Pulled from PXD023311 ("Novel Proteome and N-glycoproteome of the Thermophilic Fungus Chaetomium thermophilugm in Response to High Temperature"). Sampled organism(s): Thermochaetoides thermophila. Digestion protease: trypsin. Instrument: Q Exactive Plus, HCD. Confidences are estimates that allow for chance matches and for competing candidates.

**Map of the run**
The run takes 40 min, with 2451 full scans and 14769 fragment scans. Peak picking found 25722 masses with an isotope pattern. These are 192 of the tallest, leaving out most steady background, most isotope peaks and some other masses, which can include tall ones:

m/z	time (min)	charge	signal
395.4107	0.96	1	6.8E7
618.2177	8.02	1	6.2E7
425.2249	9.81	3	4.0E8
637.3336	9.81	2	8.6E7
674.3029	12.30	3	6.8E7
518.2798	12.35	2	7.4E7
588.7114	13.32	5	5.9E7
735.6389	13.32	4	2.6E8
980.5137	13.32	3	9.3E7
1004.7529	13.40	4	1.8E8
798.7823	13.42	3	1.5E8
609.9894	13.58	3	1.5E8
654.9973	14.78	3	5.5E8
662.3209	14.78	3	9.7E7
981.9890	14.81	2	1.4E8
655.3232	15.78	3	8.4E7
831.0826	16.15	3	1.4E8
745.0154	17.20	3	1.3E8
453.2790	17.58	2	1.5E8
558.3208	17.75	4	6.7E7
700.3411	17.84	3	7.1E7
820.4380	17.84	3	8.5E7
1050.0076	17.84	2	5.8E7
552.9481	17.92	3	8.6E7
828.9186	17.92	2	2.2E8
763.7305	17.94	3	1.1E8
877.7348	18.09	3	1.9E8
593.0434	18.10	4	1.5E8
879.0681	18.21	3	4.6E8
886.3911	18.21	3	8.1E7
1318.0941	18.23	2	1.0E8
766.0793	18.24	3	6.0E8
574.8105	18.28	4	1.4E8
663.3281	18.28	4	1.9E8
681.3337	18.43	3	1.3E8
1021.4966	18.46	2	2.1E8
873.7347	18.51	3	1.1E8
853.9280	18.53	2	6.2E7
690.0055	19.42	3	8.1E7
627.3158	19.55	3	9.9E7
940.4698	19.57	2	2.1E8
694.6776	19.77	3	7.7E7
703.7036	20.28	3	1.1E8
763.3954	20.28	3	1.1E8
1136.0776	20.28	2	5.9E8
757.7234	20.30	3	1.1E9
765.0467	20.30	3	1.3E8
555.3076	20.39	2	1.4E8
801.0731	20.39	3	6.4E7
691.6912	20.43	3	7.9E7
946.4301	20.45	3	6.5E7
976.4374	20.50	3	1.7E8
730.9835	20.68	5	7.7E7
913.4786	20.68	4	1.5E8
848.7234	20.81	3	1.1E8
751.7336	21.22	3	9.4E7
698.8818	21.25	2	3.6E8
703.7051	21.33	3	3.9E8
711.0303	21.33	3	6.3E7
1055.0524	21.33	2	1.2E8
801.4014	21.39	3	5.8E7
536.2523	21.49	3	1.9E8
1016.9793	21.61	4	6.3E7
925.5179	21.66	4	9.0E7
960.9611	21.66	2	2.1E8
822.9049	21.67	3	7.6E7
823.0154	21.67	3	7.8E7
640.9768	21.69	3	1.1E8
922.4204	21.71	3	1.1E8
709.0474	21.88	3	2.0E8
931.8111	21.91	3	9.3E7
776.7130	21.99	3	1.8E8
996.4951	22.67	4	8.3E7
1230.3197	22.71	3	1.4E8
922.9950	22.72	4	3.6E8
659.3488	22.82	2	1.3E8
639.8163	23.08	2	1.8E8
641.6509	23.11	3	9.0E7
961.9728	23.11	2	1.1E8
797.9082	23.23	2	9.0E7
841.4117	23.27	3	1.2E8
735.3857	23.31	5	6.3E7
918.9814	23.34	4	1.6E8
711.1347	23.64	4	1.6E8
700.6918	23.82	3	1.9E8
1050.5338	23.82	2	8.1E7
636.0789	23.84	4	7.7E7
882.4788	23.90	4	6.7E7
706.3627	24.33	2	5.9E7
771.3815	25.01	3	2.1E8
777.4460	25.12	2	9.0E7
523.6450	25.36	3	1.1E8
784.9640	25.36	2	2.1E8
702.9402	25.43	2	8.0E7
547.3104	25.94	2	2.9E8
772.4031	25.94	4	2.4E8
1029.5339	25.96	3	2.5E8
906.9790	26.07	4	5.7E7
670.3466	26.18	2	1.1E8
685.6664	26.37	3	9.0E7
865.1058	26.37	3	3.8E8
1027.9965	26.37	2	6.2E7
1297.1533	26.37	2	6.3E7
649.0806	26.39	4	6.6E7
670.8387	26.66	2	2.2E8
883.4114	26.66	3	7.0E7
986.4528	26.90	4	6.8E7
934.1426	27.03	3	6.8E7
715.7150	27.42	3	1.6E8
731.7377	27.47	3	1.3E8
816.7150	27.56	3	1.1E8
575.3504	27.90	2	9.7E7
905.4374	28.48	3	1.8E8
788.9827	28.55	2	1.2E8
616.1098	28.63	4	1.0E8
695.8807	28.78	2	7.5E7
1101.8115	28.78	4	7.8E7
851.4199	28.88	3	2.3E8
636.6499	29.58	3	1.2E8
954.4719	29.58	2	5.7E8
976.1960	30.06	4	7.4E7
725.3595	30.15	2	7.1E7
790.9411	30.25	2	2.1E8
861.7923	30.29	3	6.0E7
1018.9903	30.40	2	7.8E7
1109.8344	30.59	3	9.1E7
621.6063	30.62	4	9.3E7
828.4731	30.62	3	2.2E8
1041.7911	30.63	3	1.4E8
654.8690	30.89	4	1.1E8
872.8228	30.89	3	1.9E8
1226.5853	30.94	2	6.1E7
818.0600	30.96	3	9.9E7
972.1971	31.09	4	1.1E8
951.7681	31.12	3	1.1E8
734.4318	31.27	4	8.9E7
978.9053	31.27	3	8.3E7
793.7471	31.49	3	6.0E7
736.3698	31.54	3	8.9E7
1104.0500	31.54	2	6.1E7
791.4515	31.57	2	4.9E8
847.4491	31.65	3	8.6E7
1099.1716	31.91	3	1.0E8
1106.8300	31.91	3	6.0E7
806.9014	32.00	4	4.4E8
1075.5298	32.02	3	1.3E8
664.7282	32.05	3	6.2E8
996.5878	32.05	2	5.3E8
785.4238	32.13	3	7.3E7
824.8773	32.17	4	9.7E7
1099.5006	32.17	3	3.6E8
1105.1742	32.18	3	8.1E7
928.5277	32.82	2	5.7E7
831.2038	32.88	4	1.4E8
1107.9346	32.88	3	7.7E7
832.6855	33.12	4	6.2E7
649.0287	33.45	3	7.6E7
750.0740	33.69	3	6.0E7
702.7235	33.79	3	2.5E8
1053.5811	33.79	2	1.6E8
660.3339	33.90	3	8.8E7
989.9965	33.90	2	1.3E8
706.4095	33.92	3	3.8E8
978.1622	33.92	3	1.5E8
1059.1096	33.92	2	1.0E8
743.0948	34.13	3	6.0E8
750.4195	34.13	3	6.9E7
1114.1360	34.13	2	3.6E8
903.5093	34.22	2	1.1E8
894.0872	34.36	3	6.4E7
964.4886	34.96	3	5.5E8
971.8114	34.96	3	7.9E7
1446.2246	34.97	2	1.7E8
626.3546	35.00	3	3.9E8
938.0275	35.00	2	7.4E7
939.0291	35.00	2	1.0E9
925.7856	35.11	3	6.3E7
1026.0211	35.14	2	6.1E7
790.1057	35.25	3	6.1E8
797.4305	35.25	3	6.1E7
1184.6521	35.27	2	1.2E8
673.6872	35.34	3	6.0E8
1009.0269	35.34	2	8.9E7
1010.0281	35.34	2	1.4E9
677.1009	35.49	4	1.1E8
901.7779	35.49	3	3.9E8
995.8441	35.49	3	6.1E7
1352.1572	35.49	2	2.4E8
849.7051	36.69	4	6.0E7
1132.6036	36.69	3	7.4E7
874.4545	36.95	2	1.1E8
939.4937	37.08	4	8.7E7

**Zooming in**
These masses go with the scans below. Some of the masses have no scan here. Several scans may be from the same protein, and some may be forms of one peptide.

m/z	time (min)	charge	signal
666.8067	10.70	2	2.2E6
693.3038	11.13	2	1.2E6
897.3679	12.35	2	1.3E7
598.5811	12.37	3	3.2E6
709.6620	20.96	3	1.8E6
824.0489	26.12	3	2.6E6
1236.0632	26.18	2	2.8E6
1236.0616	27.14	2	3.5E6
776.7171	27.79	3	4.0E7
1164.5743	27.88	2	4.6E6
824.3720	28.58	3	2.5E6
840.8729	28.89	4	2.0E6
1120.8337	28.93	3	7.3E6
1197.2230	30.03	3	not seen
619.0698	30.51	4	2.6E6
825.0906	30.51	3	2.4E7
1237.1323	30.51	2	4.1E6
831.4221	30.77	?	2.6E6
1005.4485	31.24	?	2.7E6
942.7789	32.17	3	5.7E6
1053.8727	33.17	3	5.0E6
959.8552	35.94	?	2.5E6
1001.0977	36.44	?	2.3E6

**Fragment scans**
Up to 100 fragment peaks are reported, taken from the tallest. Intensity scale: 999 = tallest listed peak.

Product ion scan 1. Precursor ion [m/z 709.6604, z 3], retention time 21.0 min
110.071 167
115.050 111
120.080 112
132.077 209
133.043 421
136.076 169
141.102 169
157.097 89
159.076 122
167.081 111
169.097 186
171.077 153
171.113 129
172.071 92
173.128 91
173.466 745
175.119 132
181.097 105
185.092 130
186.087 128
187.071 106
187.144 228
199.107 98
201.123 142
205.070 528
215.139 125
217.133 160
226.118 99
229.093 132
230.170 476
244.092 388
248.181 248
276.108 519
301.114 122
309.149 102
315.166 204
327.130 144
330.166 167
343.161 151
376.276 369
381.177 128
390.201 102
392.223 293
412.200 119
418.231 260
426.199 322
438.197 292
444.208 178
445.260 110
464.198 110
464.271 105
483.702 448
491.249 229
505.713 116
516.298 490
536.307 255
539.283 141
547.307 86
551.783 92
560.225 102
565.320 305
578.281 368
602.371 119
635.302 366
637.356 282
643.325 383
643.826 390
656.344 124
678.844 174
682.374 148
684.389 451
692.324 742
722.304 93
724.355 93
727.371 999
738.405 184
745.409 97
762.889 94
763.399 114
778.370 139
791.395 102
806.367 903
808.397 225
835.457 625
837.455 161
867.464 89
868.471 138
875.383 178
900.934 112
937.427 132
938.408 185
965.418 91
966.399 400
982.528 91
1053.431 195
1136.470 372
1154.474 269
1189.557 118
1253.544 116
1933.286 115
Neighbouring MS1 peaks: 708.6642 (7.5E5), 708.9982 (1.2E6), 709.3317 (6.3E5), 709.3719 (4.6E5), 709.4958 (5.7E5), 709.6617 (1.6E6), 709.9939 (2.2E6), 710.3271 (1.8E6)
Call: (+229.16)-C(+57.02)TSGGNC(+57.02)STVNGAVTIDAN, 99%
Ion assignments: 115.050 = y1-18 | 133.043 = imm. C(cam) | 186.087 = y2-18 | 187.071 = y2-17 | 230.170 = intact tag | 301.114 = y3-18 | 390.201 = b1 | 491.249 = b2 | 578.281 = b3 | 635.302 = b4 | 692.324 = b5 | 778.370 = a6 | 806.367 = b6 | 938.408 = a7 | 966.399 = b7 | 1053.431 = b8 | 1136.470 = b9-18 | 1154.474 = b9 | 1253.544 = b10

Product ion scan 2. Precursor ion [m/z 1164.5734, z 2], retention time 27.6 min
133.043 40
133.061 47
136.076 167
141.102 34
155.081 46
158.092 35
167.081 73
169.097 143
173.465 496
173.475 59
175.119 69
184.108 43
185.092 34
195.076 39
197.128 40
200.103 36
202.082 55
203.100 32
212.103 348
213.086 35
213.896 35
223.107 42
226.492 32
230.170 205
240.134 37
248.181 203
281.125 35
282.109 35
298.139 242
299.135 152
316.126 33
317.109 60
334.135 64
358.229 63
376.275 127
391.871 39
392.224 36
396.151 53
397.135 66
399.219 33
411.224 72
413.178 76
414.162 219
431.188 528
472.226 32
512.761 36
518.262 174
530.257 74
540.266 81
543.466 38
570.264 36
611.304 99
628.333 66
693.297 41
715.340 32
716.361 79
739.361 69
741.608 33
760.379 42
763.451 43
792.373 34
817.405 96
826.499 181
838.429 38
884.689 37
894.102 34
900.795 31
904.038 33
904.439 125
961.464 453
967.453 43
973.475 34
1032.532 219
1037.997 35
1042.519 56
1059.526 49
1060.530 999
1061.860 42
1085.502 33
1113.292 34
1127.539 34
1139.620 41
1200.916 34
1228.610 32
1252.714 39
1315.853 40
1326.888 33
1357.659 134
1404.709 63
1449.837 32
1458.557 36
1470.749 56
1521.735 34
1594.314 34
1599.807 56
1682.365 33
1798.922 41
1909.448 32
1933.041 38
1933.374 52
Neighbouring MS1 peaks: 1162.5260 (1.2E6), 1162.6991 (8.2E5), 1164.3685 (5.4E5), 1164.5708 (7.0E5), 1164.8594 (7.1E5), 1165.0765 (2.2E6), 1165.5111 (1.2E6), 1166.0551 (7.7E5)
Call: (+229.16)-GAC(+57.02)PTTSGVPAEIEAQVPNSN, 99%
Ion assignments: 133.043 = imm. C(cam) | 133.061 = y1 | 202.082 = y2-18 | 230.170 = intact tag | 281.125 = internal PNS-18 | 298.139 = internal PAE | 299.135 = internal PNS | 316.126 = y3-18 | 317.109 = y3-17 | 334.135 = y3 | 358.229 = b2 | 411.224 = internal PAEI | 413.178 = y4-18 | 414.162 = y4-17 | 431.188 = y4 | 518.262 = b3 | 530.257 = y5 | 540.266 = internal PAEIE | 611.304 = internal PAEIEA | 716.361 = b5 | 817.405 = b6 | 904.439 = b7 | 961.464 = b8 | 1032.532 = a9 | 1042.519 = b9-18 | 1060.530 = b9 | 1228.610 = b11 | 1357.659 = b12 | 1470.749 = b13 | 1599.807 = b14

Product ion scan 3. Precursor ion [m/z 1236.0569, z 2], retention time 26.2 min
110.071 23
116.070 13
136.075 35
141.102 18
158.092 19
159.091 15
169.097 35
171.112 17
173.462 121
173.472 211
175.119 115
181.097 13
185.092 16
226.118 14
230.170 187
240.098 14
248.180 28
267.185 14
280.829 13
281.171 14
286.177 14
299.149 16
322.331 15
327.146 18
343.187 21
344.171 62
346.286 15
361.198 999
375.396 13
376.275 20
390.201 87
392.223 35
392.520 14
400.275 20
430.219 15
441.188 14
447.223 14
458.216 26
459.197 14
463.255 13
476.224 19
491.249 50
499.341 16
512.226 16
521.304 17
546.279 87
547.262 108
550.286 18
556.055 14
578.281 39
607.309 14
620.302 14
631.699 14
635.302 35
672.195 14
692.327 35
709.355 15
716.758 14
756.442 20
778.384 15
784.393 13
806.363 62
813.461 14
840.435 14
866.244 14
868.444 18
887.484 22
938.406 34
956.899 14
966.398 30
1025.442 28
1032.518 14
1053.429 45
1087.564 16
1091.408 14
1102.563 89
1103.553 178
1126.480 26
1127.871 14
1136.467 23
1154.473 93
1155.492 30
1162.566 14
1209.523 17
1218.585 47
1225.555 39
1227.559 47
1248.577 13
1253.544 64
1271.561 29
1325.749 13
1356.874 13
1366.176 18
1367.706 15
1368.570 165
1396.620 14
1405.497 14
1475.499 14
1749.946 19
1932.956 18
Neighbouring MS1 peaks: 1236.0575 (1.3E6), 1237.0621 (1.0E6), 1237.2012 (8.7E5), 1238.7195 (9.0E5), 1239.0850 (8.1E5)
Compared with scan 1, this peptide measures about 344.14 Da heavier. Shared peaks include scan 1's b3, b4, b5, b6, b7, b8, b9 and b10.
Call: (+229.16)-C(+57.02)TSGGNC(+57.02)STVN(+0.98)GAVTIDAN(+0.98)WR, 99%
Ion assignments: 158.092 = y1-17 | 159.091 = imm. W | 171.112 = internal AV | 175.119 = y1 | 230.170 = intact tag | 343.187 = y2-18 | 344.171 = y2-17 | 361.198 = y2 | 390.201 = b1 | 458.216 = y3-18 | 459.197 = y3-17 | 463.255 = a2 | 476.224 = y3 | 491.249 = b2 | 547.262 = y4 | 550.286 = a3 | 578.281 = b3 | 607.309 = a4 | 635.302 = b4 | 692.327 = b5 | 806.363 = b6 | 938.406 = a7 | 966.398 = b7 | 1053.429 = b8 | 1103.553 = y10 | 1126.480 = a9 | 1136.467 = b9-18 | 1154.473 = b9 | 1218.585 = y11 | 1225.555 = a10 | 1253.544 = b10 | 1368.570 = b11

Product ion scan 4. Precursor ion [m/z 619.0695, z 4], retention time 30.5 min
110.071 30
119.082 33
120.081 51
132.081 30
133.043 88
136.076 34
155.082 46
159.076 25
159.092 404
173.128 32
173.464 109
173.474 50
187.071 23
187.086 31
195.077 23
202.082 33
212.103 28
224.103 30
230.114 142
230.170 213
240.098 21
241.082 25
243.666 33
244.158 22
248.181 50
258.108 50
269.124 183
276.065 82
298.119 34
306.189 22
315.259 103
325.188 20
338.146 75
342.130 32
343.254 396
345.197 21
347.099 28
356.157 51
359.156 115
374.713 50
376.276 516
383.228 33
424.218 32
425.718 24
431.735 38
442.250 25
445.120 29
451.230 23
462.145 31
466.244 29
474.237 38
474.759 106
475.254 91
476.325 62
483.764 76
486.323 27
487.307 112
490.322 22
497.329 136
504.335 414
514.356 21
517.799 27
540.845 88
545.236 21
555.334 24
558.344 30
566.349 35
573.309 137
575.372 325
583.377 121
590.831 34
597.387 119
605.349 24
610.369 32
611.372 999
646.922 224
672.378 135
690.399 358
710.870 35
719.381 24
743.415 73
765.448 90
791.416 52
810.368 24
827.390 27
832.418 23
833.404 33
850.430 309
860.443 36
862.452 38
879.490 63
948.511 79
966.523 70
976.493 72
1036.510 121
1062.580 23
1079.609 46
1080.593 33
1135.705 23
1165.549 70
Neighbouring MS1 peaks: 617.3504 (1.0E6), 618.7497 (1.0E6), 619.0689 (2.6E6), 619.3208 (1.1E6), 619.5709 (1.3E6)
Call: (+229.16)-IPGNPGNSITQEWC(+57.02)DAQK(+229.16), 99%
Ion assignments: 133.043 = imm. C(cam) | 155.082 = internal PG | 159.076 = internal DA-28 | 159.092 = imm. W | 187.071 = internal DA | 202.082 = internal NS | 212.103 = internal NP | 230.114 = internal TQ | 230.170 = intact tag | 240.098 = internal QE-18 | 244.158 = y2-17(2+) | 258.108 = internal QE | 269.124 = internal PGN | 276.065 = internal C(+57.02)D | 315.259 = a1 | 343.254 = b1 | 356.157 = internal PGNS | 359.156 = internal TQE | 376.276 = y1 | 425.718 = y5(2+) | 462.145 = internal WC(+57.02)D | 486.323 = y2-18 | 487.307 = y2-17 | 497.329 = b3 | 504.335 = y2 | 545.236 = internal TQEW | 558.344 = y3-17 | 575.372 = y3 | 583.377 = a4 | 611.372 = b4 | 690.399 = y4 | 765.448 = b6 | 832.418 = y5-18 | 833.404 = y5-17 | 850.430 = y5 | 879.490 = b7 | 948.511 = b8-18 | 966.523 = b8 | 1036.510 = y6 | 1062.580 = b9-17 | 1079.609 = b9 | 1165.549 = y7

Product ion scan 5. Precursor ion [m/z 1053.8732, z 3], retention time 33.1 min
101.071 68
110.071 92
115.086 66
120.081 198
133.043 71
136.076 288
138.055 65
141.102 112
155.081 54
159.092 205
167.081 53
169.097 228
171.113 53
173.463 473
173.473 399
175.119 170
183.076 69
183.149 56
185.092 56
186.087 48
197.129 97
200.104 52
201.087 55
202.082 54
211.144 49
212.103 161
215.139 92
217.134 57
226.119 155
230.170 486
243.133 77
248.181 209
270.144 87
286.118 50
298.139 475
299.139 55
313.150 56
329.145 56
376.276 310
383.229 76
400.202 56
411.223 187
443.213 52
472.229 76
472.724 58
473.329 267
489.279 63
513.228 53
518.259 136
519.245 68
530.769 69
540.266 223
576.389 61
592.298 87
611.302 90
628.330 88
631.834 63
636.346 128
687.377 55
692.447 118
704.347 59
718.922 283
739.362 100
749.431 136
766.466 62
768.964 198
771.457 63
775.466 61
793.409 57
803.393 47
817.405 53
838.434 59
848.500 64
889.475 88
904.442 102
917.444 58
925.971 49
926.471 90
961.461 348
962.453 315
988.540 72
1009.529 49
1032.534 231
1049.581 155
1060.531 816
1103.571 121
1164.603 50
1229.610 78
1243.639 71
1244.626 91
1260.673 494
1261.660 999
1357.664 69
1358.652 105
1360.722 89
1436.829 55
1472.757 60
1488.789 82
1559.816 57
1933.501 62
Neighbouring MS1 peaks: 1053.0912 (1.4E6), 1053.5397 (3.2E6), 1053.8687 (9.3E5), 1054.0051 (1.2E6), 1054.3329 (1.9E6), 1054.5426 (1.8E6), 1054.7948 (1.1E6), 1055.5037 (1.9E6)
Call: (+229.16)-GAC(+57.02)PTTSGVPAEIEAQVPN(+0.98)SNVIFSNIR selected as M+1, 90%
Ion assignments: 101.071 = imm. Q | 120.081 = imm. F | 133.043 = imm. C(cam) | 175.119 = y1 | 230.170 = intact tag | 298.139 = internal PAE | 329.145 = internal EAQ | 411.223 = internal PAEI | 443.213 = internal AEIE | 489.279 = y4 | 513.228 = internal PN(+0.98)SNV | 518.259 = b3 | 540.266 = internal PAEIE | 611.302 = internal PAEIEA | 636.346 = y5 | 749.431 = y6 | 817.405 = b6 | 848.500 = y7 | 904.442 = b7 | 961.461 = b8 | 1032.534 = a9 | 1049.581 = y9 | 1060.531 = b9 | 1164.603 = y10 | 1243.639 = y11-18 | 1244.626 = y11-17 | 1261.660 = y11 | 1357.664 = b12 | 1360.722 = y12 | 1488.789 = y13 | 1559.816 = y14

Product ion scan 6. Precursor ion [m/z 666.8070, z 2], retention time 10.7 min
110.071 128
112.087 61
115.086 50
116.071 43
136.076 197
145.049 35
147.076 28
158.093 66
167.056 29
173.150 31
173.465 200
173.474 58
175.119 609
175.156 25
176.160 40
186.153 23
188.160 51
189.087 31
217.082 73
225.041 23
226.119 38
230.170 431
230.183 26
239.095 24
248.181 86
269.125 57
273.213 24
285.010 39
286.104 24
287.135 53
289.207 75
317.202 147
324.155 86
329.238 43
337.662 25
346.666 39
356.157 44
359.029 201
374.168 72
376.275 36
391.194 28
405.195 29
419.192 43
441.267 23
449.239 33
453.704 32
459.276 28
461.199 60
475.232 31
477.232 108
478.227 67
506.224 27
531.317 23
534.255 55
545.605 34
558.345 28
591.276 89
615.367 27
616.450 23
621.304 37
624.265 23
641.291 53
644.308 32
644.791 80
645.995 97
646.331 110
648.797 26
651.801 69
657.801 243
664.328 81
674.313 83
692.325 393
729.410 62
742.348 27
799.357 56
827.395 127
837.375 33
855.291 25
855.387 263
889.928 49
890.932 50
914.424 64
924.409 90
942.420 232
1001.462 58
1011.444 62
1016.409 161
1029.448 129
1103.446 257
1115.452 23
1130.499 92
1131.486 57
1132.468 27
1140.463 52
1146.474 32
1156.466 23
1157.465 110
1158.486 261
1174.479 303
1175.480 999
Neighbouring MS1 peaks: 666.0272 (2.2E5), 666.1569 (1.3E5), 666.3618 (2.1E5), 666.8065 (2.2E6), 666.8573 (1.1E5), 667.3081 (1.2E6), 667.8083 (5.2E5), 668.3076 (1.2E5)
Call: (+229.16)-SC(+57.02)GGTYSSER, 99%
Ion assignments: 112.087 = imm. R-17 | 136.076 = imm. Y | 158.093 = y1-17 | 175.119 = y1 | 189.087 = internal SE-28 | 217.082 = internal SE | 230.170 = intact tag | 287.135 = y2-17 | 289.207 = a1 | 317.202 = b1 | 374.168 = y3-17 | 391.194 = y3 | 449.239 = a2 | 461.199 = y4-17 | 477.232 = b2 | 478.227 = y4 | 534.255 = b3 | 591.276 = b4 | 624.265 = y5-17 | 641.291 = y5 | 657.801 = precursor-18(2+) | 664.328 = a5 | 674.313 = b5-18 | 692.325 = b5 | 799.357 = y7 | 827.395 = a6 | 837.375 = b6-18 | 855.387 = b6 | 914.424 = a7 | 924.409 = b7-18 | 942.420 = b7 | 1001.462 = a8 | 1011.444 = b8-18 | 1016.409 = y9 | 1029.448 = b8 | 1130.499 = a9 | 1158.486 = b9

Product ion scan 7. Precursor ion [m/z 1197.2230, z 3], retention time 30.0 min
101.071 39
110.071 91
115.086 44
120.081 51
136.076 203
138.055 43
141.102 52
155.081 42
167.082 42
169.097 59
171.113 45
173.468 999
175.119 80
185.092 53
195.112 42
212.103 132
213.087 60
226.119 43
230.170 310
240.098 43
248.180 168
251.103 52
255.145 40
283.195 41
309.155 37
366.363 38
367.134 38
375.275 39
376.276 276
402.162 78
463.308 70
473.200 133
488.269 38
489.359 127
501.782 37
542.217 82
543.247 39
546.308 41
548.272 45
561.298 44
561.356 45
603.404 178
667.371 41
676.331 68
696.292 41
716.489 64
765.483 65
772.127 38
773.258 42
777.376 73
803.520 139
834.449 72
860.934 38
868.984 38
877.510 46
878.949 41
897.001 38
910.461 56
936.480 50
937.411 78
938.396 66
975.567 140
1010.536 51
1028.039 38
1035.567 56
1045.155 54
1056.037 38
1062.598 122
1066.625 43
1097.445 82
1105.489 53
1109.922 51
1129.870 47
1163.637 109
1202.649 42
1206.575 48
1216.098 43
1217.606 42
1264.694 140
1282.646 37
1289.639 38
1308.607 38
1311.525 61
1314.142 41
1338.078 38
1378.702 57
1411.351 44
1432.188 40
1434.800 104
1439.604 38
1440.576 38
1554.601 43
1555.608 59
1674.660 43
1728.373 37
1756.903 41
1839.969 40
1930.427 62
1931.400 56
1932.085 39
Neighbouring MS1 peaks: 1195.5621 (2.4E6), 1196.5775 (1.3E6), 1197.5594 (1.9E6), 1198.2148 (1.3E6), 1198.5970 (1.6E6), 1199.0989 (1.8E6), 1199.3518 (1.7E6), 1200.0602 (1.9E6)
Call: (+229.16)-SC(+57.02)AQTC(+57.02)C(+57.02)VDGADYSSTYGITTSGDSLNLK(+229.16), 99%
Ion assignments: 101.071 = imm. Q | 136.076 = imm. Y | 230.170 = intact tag | 376.276 = y1 | 489.359 = y2 | 548.272 = b3 | 603.404 = y3 | 676.331 = b4 | 716.489 = y4 | 777.376 = b5 | 803.520 = y5 | 937.411 = b6 | 975.567 = y7 | 1062.598 = y8 | 1097.445 = b7 | 1163.637 = y9 | 1264.694 = y10 | 1311.525 = b9 | 1434.800 = y12 | 1439.604 = b11 | 1554.601 = b12 | 1555.608 = b12+i

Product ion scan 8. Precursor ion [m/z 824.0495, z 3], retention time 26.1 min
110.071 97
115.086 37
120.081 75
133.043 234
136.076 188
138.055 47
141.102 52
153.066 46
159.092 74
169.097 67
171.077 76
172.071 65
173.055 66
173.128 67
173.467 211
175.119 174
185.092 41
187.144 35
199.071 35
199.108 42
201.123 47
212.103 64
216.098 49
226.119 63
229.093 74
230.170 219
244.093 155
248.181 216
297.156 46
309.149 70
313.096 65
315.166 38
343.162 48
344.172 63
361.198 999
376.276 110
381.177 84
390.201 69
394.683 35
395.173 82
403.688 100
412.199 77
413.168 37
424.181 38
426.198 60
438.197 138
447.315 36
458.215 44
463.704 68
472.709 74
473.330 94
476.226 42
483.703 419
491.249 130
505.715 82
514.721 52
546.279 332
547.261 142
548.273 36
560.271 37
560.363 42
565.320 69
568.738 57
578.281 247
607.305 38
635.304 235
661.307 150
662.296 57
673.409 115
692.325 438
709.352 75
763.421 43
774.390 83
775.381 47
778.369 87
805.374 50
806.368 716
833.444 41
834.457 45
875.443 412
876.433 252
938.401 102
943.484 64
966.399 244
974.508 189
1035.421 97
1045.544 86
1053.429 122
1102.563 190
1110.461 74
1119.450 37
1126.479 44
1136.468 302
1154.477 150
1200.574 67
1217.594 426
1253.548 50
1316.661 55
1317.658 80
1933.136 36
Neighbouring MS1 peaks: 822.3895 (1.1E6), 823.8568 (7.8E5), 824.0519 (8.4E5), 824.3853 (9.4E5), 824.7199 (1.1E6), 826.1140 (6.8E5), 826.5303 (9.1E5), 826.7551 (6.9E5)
Relative to scan 3, this peptide measures about 0.97 Da lighter. Shared peaks include scan 3's b5, b6, b7, b8, b9, b10, y1 and y2. Shifted by that mass: that scan's y4 to 546.279, y10 to 1102.563, y11 to 1217.594.
Call: (+229.16)-C(+57.02)TSGGNC(+57.02)STVN(+0.98)GAVTIDANWR, 90%
Ion assignments: 133.043 = imm. C(cam) | 159.092 = imm. W | 172.071 = internal GN | 173.055 = internal N(+0.98)G | 173.128 = internal TV-28 | 175.119 = y1 | 201.123 = internal TV | 229.093 = internal GGN | 230.170 = intact tag | 244.093 = internal N(+0.98)GA | 343.162 = internal VN(+0.98)GA | 344.172 = y2-17 | 361.198 = y2 | 390.201 = b1 | 458.215 = y3-17 | 491.249 = b2 | 546.279 = y4 | 560.271 = b3-18 | 578.281 = b3 | 607.305 = a4 | 635.304 = b4 | 661.307 = y5 | 692.325 = b5 | 709.352 = y13(2+) | 774.390 = y6 | 778.369 = a6 | 806.368 = b6 | 875.443 = y7 | 938.401 = a7 | 966.399 = b7 | 974.508 = y8 | 1035.421 = b8-18 | 1045.544 = y9 | 1053.429 = b8 | 1102.563 = y10 | 1126.479 = a9 | 1136.468 = b9-18 | 1154.477 = b9 | 1200.574 = y11-17 | 1217.594 = y11 | 1253.548 = b10 | 1316.661 = y12 | 1317.658 = y12+i

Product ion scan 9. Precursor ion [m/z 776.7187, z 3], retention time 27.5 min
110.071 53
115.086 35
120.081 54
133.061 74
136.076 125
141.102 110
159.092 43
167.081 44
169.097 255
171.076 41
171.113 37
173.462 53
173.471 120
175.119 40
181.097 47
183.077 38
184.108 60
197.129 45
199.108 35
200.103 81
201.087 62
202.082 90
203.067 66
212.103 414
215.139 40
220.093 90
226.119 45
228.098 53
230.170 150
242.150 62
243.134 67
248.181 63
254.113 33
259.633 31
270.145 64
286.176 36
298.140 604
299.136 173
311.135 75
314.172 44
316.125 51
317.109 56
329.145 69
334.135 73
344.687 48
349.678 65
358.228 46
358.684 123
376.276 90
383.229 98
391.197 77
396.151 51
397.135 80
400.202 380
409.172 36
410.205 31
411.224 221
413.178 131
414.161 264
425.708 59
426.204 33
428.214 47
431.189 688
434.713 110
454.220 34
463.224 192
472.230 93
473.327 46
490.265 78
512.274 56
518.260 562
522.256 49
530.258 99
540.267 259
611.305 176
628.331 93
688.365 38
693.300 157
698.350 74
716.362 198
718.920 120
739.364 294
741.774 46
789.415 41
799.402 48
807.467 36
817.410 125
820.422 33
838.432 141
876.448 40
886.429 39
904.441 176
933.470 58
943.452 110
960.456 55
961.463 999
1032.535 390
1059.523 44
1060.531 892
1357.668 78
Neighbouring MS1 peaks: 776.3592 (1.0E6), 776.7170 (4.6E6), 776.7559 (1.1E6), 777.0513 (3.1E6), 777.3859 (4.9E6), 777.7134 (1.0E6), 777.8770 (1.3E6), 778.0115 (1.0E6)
Same neutral mass as scan 2, at another charge and at about the same time. The peaks in common include that scan's b7, b8, b9, b12, y1, y3, y4 and y5.
Call: (+229.16)-GAC(+57.02)PTTSGVPAEIEAQVPNSN, 99%
Ion assignments: 133.061 = y1 | 141.102 = internal PA-28 | 169.097 = internal PA | 171.113 = internal PT-28 | 181.097 = internal PT-18 | 183.077 = internal AE-18 | 184.108 = internal PN-28 | 197.129 = internal VP | 199.108 = internal PT | 200.103 = internal AQ | 201.087 = internal AE | 202.082 = y2-18 | 203.067 = y2-17 | 212.103 = internal PN | 215.139 = internal EI-28 | 220.093 = y2 | 230.170 = intact tag | 243.134 = internal EI | 298.140 = internal PAE | 299.136 = internal PNS | 311.135 = internal EAQ-18 | 314.172 = internal AEI | 316.125 = y3-18 | 317.109 = y3-17 | 329.145 = internal EAQ | 334.135 = y3 | 358.228 = b2 | 411.224 = internal PAEI | 413.178 = y4-18 | 414.161 = y4-17 | 428.214 = internal EAQV | 431.189 = y4 | 490.265 = a3 | 518.260 = b3 | 530.258 = y5 | 540.267 = internal PAEIE | 611.305 = internal PAEIEA | 688.365 = a5 | 698.350 = b5-18 | 716.362 = b5 | 789.415 = a6 | 799.402 = b6-18 | 817.410 = b6 | 876.448 = a7 | 886.429 = b7-18 | 904.441 = b7 | 933.470 = a8 | 943.452 = b8-18 | 961.463 = b8 | 1032.535 = a9 | 1060.531 = b9 | 1357.668 = b12

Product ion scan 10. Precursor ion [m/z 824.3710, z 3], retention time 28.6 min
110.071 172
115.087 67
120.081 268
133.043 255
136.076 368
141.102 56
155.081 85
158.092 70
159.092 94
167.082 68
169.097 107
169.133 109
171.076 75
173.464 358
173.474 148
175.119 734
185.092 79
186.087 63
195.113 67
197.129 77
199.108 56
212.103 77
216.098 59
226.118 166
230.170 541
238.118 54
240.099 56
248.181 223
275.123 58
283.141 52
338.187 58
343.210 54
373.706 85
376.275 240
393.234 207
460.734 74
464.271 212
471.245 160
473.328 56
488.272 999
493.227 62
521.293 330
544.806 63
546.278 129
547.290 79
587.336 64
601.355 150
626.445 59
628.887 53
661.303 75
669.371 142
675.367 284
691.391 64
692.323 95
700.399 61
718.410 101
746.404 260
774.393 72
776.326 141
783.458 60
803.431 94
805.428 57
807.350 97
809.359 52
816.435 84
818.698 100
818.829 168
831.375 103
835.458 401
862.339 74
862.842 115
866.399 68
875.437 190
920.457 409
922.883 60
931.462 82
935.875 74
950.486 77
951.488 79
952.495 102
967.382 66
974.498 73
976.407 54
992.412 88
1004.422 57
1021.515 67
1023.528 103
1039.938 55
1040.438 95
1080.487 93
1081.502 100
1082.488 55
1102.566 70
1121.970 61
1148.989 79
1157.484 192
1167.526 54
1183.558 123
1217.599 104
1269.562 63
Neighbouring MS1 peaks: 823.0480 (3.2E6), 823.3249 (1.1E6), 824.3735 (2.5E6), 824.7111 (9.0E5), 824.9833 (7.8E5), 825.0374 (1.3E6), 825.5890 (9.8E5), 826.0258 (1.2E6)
Relative to scan 8, this peptide measures about 0.96 Da heavier. Recurring here: scan 8's y1, y4, y5, y6, y7, y8, y10 and y11. Shifted by that mass: scan 8's b6 to 807.350, b7 to 967.382.
Call: (+229.16)-C(+57.02)TSGGN(+0.98)C(+57.02)STVN(+0.98)GAVTIDANWR, 90%
Ion assignments: 133.043 = imm. C(cam) | 158.092 = y1-17 | 159.092 = imm. W | 175.119 = y1 | 230.170 = intact tag | 546.278 = y4 | 661.303 = y5 | 692.323 = b5 | 774.393 = y6 | 807.350 = b6 | 818.698 = precursor-17(3+) | 875.437 = y7 | 967.382 = b7 | 974.498 = y8 | 1102.566 = y10 | 1217.599 = y11

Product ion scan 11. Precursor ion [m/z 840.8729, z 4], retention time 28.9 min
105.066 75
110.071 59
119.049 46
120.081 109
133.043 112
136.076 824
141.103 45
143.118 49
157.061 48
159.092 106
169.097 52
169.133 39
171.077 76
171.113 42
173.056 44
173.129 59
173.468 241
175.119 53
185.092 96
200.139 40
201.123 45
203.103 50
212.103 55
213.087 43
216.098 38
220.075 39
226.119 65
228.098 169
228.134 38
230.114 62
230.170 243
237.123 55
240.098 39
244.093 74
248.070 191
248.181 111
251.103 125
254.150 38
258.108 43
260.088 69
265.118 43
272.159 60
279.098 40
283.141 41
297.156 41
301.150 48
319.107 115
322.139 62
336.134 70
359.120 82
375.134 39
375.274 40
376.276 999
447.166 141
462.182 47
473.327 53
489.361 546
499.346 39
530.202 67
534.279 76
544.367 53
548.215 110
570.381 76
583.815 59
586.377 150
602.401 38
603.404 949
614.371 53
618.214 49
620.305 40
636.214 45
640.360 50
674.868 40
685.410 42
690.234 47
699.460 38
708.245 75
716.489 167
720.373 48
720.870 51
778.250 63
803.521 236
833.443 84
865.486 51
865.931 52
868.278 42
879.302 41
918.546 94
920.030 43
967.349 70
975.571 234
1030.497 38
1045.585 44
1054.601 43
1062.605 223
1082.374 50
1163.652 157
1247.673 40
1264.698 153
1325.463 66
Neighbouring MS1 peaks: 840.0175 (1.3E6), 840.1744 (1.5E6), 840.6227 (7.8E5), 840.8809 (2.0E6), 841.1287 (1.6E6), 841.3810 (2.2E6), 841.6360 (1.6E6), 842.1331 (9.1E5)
Compared with scan 7, this peptide measures about 229.18 Da lighter. The peaks in common include that scan's y2, y3, y4, y5, y7, y8, y9 and y10. Moved by the same mass: scan 7's b7 to 868.278.
Call: SC(+57.02)AQTC(+57.02)C(+57.02)VDGADYSSTYGITTSGDSLNLK(+229.16), 99%
Ion assignments: 133.043 = imm. C(cam) | 136.076 = imm. Y | 143.118 = internal GI-28 | 171.113 = internal GI | 173.056 = internal DG | 173.129 = internal SL-28 | 185.092 = internal TT-18 | 200.139 = internal LN-28 | 201.123 = internal SL | 203.103 = internal TT | 212.103 = internal QT-18 | 220.075 = a2 | 228.134 = internal LN | 230.114 = internal QT | 230.170 = intact tag | 237.123 = internal TY-28 | 244.093 = internal DGA | 248.070 = b2 | 251.103 = internal YS | 254.150 = internal GIT-18 | 260.088 = internal SGD | 265.118 = internal TY | 272.159 = internal GIT | 279.098 = internal DY | 283.141 = internal AQT-18 | 301.150 = internal AQT | 319.107 = b3 | 322.139 = internal TYG | 359.120 = internal DGAD | 375.134 = internal C(+57.02)VD | 376.276 = y1 | 447.166 = b4 | 489.361 = y2 | 530.202 = b5-18 | 548.215 = b5 | 586.377 = y3-17 | 603.404 = y3 | 690.234 = b6-18 | 699.460 = y4-17 | 708.245 = b6 | 716.489 = y4 | 803.521 = y5 | 868.278 = b7 | 918.546 = y6 | 967.349 = b8 | 975.571 = y7 | 1045.585 = y8-17 | 1062.605 = y8 | 1082.374 = b9 | 1163.652 = y9 | 1247.673 = y10-17 | 1264.698 = y10 | 1325.463 = b12

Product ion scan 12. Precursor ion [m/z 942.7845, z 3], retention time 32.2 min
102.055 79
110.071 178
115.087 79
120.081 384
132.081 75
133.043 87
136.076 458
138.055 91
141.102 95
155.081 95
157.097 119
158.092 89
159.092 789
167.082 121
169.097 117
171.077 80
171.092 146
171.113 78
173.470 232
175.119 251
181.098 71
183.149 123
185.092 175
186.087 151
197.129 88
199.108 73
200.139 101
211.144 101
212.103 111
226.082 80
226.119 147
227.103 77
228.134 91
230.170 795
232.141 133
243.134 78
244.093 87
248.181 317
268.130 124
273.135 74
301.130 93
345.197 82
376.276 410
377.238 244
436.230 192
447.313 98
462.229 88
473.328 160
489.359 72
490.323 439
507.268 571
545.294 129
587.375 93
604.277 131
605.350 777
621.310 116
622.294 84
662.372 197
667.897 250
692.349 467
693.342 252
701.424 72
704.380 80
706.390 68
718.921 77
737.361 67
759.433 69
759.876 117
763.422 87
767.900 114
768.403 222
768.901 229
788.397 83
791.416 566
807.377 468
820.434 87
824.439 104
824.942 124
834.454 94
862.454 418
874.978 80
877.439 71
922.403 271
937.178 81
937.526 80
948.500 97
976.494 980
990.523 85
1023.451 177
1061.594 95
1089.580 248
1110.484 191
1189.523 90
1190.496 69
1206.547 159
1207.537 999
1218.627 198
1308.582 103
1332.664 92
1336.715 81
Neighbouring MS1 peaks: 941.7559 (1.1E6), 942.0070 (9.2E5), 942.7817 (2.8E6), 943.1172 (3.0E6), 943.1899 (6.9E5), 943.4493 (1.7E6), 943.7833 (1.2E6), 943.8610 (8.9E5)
Call: (+229.16)-FIN(+0.98)GEANIENWTPSTN(+0.98)DANAGFGR, 98%
Ion assignments: 102.055 = imm. E | 120.081 = imm. F | 157.097 = internal PS-28 | 158.092 = y1-17 | 159.092 = imm. W | 167.082 = internal PS-18 | 171.113 = internal TP-28 | 175.119 = y1 | 181.098 = internal TP-18 | 185.092 = internal PS | 186.087 = internal AN | 199.108 = internal TP | 200.139 = internal NI-28 | 226.082 = internal EN-18 | 228.134 = internal NI | 230.170 = intact tag | 232.141 = y2 | 243.134 = internal IE | 244.093 = internal EN | 273.135 = internal NW-28 | 301.130 = internal NW | 377.238 = b1 | 436.230 = y4 | 490.323 = b2 | 507.268 = y5 | 604.277 = y12(2+) | 605.350 = b3 | 621.310 = y6 | 662.372 = b4 | 692.349 = y7 | 763.422 = a5 | 791.416 = b5 | 807.377 = y8 | 834.454 = a6 | 862.454 = b6 | 922.403 = y9 | 948.500 = a7 | 976.494 = b7 | 1023.451 = y10 | 1089.580 = b8 | 1110.484 = y11 | 1189.523 = y12-18 | 1207.537 = y12 | 1218.627 = b9 | 1308.582 = y13 | 1332.664 = b10

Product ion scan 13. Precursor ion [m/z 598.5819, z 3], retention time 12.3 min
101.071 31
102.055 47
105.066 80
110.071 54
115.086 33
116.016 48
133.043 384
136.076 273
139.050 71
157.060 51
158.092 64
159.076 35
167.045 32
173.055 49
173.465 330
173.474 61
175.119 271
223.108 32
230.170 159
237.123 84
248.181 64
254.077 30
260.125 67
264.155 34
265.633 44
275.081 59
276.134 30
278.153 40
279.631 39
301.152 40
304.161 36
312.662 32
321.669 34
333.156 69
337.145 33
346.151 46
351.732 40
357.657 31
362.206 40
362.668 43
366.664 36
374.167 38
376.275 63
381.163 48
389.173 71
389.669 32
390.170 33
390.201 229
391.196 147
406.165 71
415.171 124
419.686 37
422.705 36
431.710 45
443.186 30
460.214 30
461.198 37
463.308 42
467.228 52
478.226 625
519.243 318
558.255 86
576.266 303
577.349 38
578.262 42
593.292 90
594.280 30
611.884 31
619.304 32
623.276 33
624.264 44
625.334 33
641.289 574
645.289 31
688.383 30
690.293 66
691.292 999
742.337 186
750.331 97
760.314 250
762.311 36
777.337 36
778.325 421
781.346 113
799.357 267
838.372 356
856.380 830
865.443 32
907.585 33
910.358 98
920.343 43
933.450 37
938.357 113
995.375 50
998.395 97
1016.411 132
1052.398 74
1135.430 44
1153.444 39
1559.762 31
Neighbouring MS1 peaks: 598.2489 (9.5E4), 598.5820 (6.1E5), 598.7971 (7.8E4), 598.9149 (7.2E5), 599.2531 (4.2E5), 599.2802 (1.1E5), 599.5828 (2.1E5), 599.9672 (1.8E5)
Against scan 6, this peptide measures about 461.12 Da heavier. Shared peaks include that scan's y1, y3, y4, y5, y7 and y9. Moved by the same mass: scan 6's b1 to 778.325 (b5 here), b2 to 938.357 (b6 here), b3 to 995.375 (b7 here), b4 to 1052.398 (b8 here), b5 to 1153.444 (b9 here).
Call: (+229.16)-C(+57.02)EGN(+0.98)SC(+57.02)GGTYSSER, 99%
Ion assignments: 102.055 = imm. E | 133.043 = imm. C(cam) | 136.076 = imm. Y | 158.092 = y1-17 | 159.076 = internal GT | 173.055 = internal GN(+0.98) | 175.119 = y1 | 230.170 = intact tag | 275.081 = internal C(+57.02)GG | 304.161 = y2 | 362.206 = a1 | 362.668 = y6-18(2+) | 374.167 = y3-17 | 390.201 = b1 | 391.196 = y3 | 419.686 = y8-18(2+) | 460.214 = y4-18 | 461.198 = y4-17 | 478.226 = y4 | 519.243 = b2 | 558.255 = b3-18 | 576.266 = b3 | 623.276 = y5-18 | 624.264 = y5-17 | 641.289 = y5 | 691.292 = b4 | 742.337 = y6 | 750.331 = a5 | 760.314 = b5-18 | 778.325 = b5 | 781.346 = y7-18 | 799.357 = y7 | 838.372 = y8-18 | 856.380 = y8 | 910.358 = a6 | 920.343 = b6-18 | 938.357 = b6 | 995.375 = b7 | 998.395 = y9-18 | 1016.411 = y9 | 1052.398 = b8 | 1135.430 = b9-18 | 1153.444 = b9

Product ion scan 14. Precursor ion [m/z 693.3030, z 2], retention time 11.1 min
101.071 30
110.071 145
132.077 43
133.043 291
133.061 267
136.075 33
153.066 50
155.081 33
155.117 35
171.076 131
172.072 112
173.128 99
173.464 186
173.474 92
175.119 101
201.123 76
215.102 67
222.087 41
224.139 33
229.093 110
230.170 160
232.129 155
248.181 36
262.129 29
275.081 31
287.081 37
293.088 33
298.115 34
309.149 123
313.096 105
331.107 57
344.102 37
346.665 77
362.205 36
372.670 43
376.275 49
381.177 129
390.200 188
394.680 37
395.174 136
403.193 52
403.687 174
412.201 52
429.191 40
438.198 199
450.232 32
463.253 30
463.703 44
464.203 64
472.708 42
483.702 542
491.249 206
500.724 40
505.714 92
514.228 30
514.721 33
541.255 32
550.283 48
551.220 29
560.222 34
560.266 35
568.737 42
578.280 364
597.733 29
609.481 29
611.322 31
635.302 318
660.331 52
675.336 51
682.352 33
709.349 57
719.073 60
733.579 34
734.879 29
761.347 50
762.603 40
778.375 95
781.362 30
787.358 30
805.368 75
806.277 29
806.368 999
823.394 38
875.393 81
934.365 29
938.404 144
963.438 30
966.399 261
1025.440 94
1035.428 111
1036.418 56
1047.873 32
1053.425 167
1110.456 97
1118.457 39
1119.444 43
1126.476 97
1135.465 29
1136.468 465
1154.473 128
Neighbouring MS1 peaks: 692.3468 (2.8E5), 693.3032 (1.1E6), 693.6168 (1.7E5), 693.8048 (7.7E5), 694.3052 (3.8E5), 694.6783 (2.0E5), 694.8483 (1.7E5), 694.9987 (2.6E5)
Compared with scan 1, this peptide measures about 741.37 Da lighter. The peaks in common include scan 1's b1, b2, b3, b4, b6, b7, b8 and b9.
Call: (+229.16)-C(+57.02)TSGGNC(+57.02)STVN, 99%
Ion assignments: 133.043 = imm. C(cam) | 133.061 = y1 | 215.102 = y2-17 | 229.093 = internal GGN | 230.170 = intact tag | 232.129 = y2 | 362.205 = a1 | 390.200 = b1 | 463.253 = a2 | 491.249 = b2 | 550.283 = a3 | 560.266 = b3-18 | 578.280 = b3 | 635.302 = b4 | 778.375 = a6 | 806.368 = b6 | 938.404 = a7 | 966.399 = b7 | 1025.440 = a8 | 1035.428 = b8-18 | 1053.425 = b8 | 1126.476 = a9 | 1136.468 = b9-18 | 1154.473 = b9

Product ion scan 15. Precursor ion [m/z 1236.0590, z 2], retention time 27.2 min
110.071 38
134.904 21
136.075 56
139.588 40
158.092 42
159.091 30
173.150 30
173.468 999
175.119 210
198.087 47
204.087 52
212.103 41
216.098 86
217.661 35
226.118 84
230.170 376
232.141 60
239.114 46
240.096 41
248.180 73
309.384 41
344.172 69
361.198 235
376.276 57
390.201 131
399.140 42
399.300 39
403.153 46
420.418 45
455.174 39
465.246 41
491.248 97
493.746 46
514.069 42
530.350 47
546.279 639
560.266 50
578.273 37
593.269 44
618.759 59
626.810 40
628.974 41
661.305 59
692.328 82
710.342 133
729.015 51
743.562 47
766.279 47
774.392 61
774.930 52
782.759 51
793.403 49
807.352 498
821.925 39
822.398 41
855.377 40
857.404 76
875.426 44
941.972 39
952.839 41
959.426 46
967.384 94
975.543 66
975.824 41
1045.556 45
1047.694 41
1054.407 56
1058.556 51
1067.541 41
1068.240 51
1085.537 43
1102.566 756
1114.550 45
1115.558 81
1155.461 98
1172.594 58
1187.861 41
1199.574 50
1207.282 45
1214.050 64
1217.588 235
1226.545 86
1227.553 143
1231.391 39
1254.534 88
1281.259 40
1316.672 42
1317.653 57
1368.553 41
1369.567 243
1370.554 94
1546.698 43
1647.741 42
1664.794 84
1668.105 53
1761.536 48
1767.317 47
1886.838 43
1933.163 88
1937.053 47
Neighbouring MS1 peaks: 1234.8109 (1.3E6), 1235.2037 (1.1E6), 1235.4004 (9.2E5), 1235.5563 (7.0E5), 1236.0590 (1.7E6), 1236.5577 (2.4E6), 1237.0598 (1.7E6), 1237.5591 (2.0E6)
The same precursor as scan 3. A modification may sit on another residue here, which would move the fragments between the two sites. Shared peaks include scan 3's b1, b2, b3, b5, y1 and y2.
Call: (+229.16)-C(+57.02)TSGGN(+0.98)C(+57.02)STVN(+0.98)GAVTIDANWR, 99%
Ion assignments: 158.092 = y1-17 | 159.091 = imm. W | 175.119 = y1 | 230.170 = intact tag | 344.172 = y2-17 | 361.198 = y2 | 390.201 = b1 | 491.248 = b2 | 546.279 = y4 | 560.266 = b3-18 | 578.273 = b3 | 661.305 = y5 | 692.328 = b5 | 774.392 = y6 | 807.352 = b6 | 875.426 = y7 | 967.384 = b7 | 1045.556 = y9 | 1054.407 = b8 | 1085.537 = y10-17 | 1102.566 = y10 | 1155.461 = b9 | 1199.574 = y11-18 | 1217.588 = y11 | 1227.553 = precursor-17(2+) | 1254.534 = b10 | 1316.672 = y12 | 1369.567 = b11 | 1647.741 = y15-17 | 1664.794 = y15

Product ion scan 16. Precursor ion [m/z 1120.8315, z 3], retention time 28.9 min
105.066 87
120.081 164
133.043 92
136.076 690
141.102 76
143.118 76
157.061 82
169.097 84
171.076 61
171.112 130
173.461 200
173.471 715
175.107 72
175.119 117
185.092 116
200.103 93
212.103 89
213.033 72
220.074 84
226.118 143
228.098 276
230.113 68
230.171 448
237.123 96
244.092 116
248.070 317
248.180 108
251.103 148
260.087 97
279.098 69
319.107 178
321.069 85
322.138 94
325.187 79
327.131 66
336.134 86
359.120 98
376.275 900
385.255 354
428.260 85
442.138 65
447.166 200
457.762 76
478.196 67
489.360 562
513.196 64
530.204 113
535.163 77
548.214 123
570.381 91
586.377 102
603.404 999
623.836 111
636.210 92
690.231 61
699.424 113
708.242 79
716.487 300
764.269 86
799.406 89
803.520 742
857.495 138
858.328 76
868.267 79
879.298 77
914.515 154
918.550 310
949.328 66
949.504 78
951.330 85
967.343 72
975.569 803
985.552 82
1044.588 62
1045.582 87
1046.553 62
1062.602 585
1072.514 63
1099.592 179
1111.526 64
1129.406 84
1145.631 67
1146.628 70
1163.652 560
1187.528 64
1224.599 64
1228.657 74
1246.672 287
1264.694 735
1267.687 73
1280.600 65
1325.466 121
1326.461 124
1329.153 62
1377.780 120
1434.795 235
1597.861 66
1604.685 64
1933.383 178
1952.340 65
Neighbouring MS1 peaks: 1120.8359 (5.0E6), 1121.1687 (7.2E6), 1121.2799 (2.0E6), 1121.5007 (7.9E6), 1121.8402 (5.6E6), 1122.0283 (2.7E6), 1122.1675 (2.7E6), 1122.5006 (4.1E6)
The same neutral mass as scan 11, at another charge and at about the same time. The peaks in common include scan 11's y3, y4, y5, y6, y7, y8, y9 and y10.
Call: SC(+57.02)AQTC(+57.02)C(+57.02)VDGADYSSTYGITTSGDSLNLK(+229.16), 99%
Ion assignments: 133.043 = imm. C(cam) | 136.076 = imm. Y | 143.118 = internal GI-28 | 171.112 = internal GI | 200.103 = internal AQ | 212.103 = internal QT-18 | 220.074 = a2 | 230.113 = internal QT | 230.171 = intact tag | 244.092 = internal DGA | 248.070 = b2 | 251.103 = internal YS | 260.087 = internal SGD | 279.098 = internal DY | 319.107 = b3 | 321.069 = internal C(+57.02)C(+57.02) | 322.138 = internal TYG | 359.120 = internal DGAD | 376.275 = y1 | 447.166 = b4 | 489.360 = y2 | 530.204 = b5-18 | 535.163 = internal C(+57.02)C(+57.02)VD | 548.214 = b5 | 586.377 = y3-17 | 603.404 = y3 | 690.231 = b6-18 | 708.242 = b6 | 716.487 = y4 | 803.520 = y5 | 868.267 = b7 | 918.550 = y6 | 949.328 = b8-18 | 967.343 = b8 | 975.569 = y7 | 1044.588 = y8-18 | 1045.582 = y8-17 | 1062.602 = y8 | 1145.631 = y9-18 | 1146.628 = y9-17 | 1163.652 = y9 | 1264.694 = y10 | 1325.466 = b12 | 1326.461 = b12+i | 1377.780 = y11 | 1434.795 = y12 | 1597.861 = y13

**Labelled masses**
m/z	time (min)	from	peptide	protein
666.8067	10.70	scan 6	(+229.16)-SC(+57.02)GGTYSSER	Glucanase (G0S477)
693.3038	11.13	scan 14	(+229.16)-C(+57.02)TSGGNC(+57.02)STVN	Glucanase (G0S477)
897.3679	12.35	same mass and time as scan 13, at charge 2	(+229.16)-C(+57.02)EGN(+0.98)SC(+57.02)GGTYSSER	Glucanase (G0S477)
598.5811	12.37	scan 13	(+229.16)-C(+57.02)EGN(+0.98)SC(+57.02)GGTYSSER	Glucanase (G0S477)
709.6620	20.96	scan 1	(+229.16)-C(+57.02)TSGGNC(+57.02)STVNGAVTIDAN	Glucanase (G0S477)
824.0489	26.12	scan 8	(+229.16)-C(+57.02)TSGGNC(+57.02)STVN(+0.98)GAVTIDANWR	Glucanase (G0S477)
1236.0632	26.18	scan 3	(+229.16)-C(+57.02)TSGGNC(+57.02)STVN(+0.98)GAVTIDAN(+0.98)WR	Glucanase (G0S477)
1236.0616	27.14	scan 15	(+229.16)-C(+57.02)TSGGN(+0.98)C(+57.02)STVN(+0.98)GAVTIDANWR	Glucanase (G0S477)
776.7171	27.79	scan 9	(+229.16)-GAC(+57.02)PTTSGVPAEIEAQVPNSN	Glucanase (G0S477)
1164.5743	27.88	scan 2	(+229.16)-GAC(+57.02)PTTSGVPAEIEAQVPNSN	Glucanase (G0S477)
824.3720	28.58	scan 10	(+229.16)-C(+57.02)TSGGN(+0.98)C(+57.02)STVN(+0.98)GAVTIDANWR	Glucanase (G0S477)
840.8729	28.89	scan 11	SC(+57.02)AQTC(+57.02)C(+57.02)VDGADYSSTYGITTSGDSLNLK(+229.16)	Glucanase (G0S477)
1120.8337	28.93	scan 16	SC(+57.02)AQTC(+57.02)C(+57.02)VDGADYSSTYGITTSGDSLNLK(+229.16)	Glucanase (G0S477)
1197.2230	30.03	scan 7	(+229.16)-SC(+57.02)AQTC(+57.02)C(+57.02)VDGADYSSTYGITTSGDSLNLK(+229.16)	Glucanase (G0S477)
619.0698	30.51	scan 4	(+229.16)-IPGNPGNSITQEWC(+57.02)DAQK(+229.16)	Glucanase (G0S477)
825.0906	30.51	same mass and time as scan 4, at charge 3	(+229.16)-IPGNPGNSITQEWC(+57.02)DAQK(+229.16)	Glucanase (G0S477)
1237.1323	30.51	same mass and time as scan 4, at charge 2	(+229.16)-IPGNPGNSITQEWC(+57.02)DAQK(+229.16)	Glucanase (G0S477)
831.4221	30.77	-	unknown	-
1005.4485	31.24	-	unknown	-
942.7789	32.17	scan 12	(+229.16)-FIN(+0.98)GEANIENWTPSTN(+0.98)DANAGFGR	Glucanase (G0S477)
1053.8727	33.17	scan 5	(+229.16)-GAC(+57.02)PTTSGVPAEIEAQVPN(+0.98)SNVIFSNIR selected as M+1	Glucanase (G0S477)
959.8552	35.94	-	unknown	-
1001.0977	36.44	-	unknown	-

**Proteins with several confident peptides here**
- Scans 1, 2, 3, 4, 5, 6, 7, 8, 9, 10, 11, 12, 13, 14, 15 and 16: 10 peptides of Glucanase (CTHT_0031000, G0S477, Chaetomium thermophilum). These scans cover residues 37-57, 84-112, 201-224, 257-270, 340-357 and 417-444 of its 530 residues.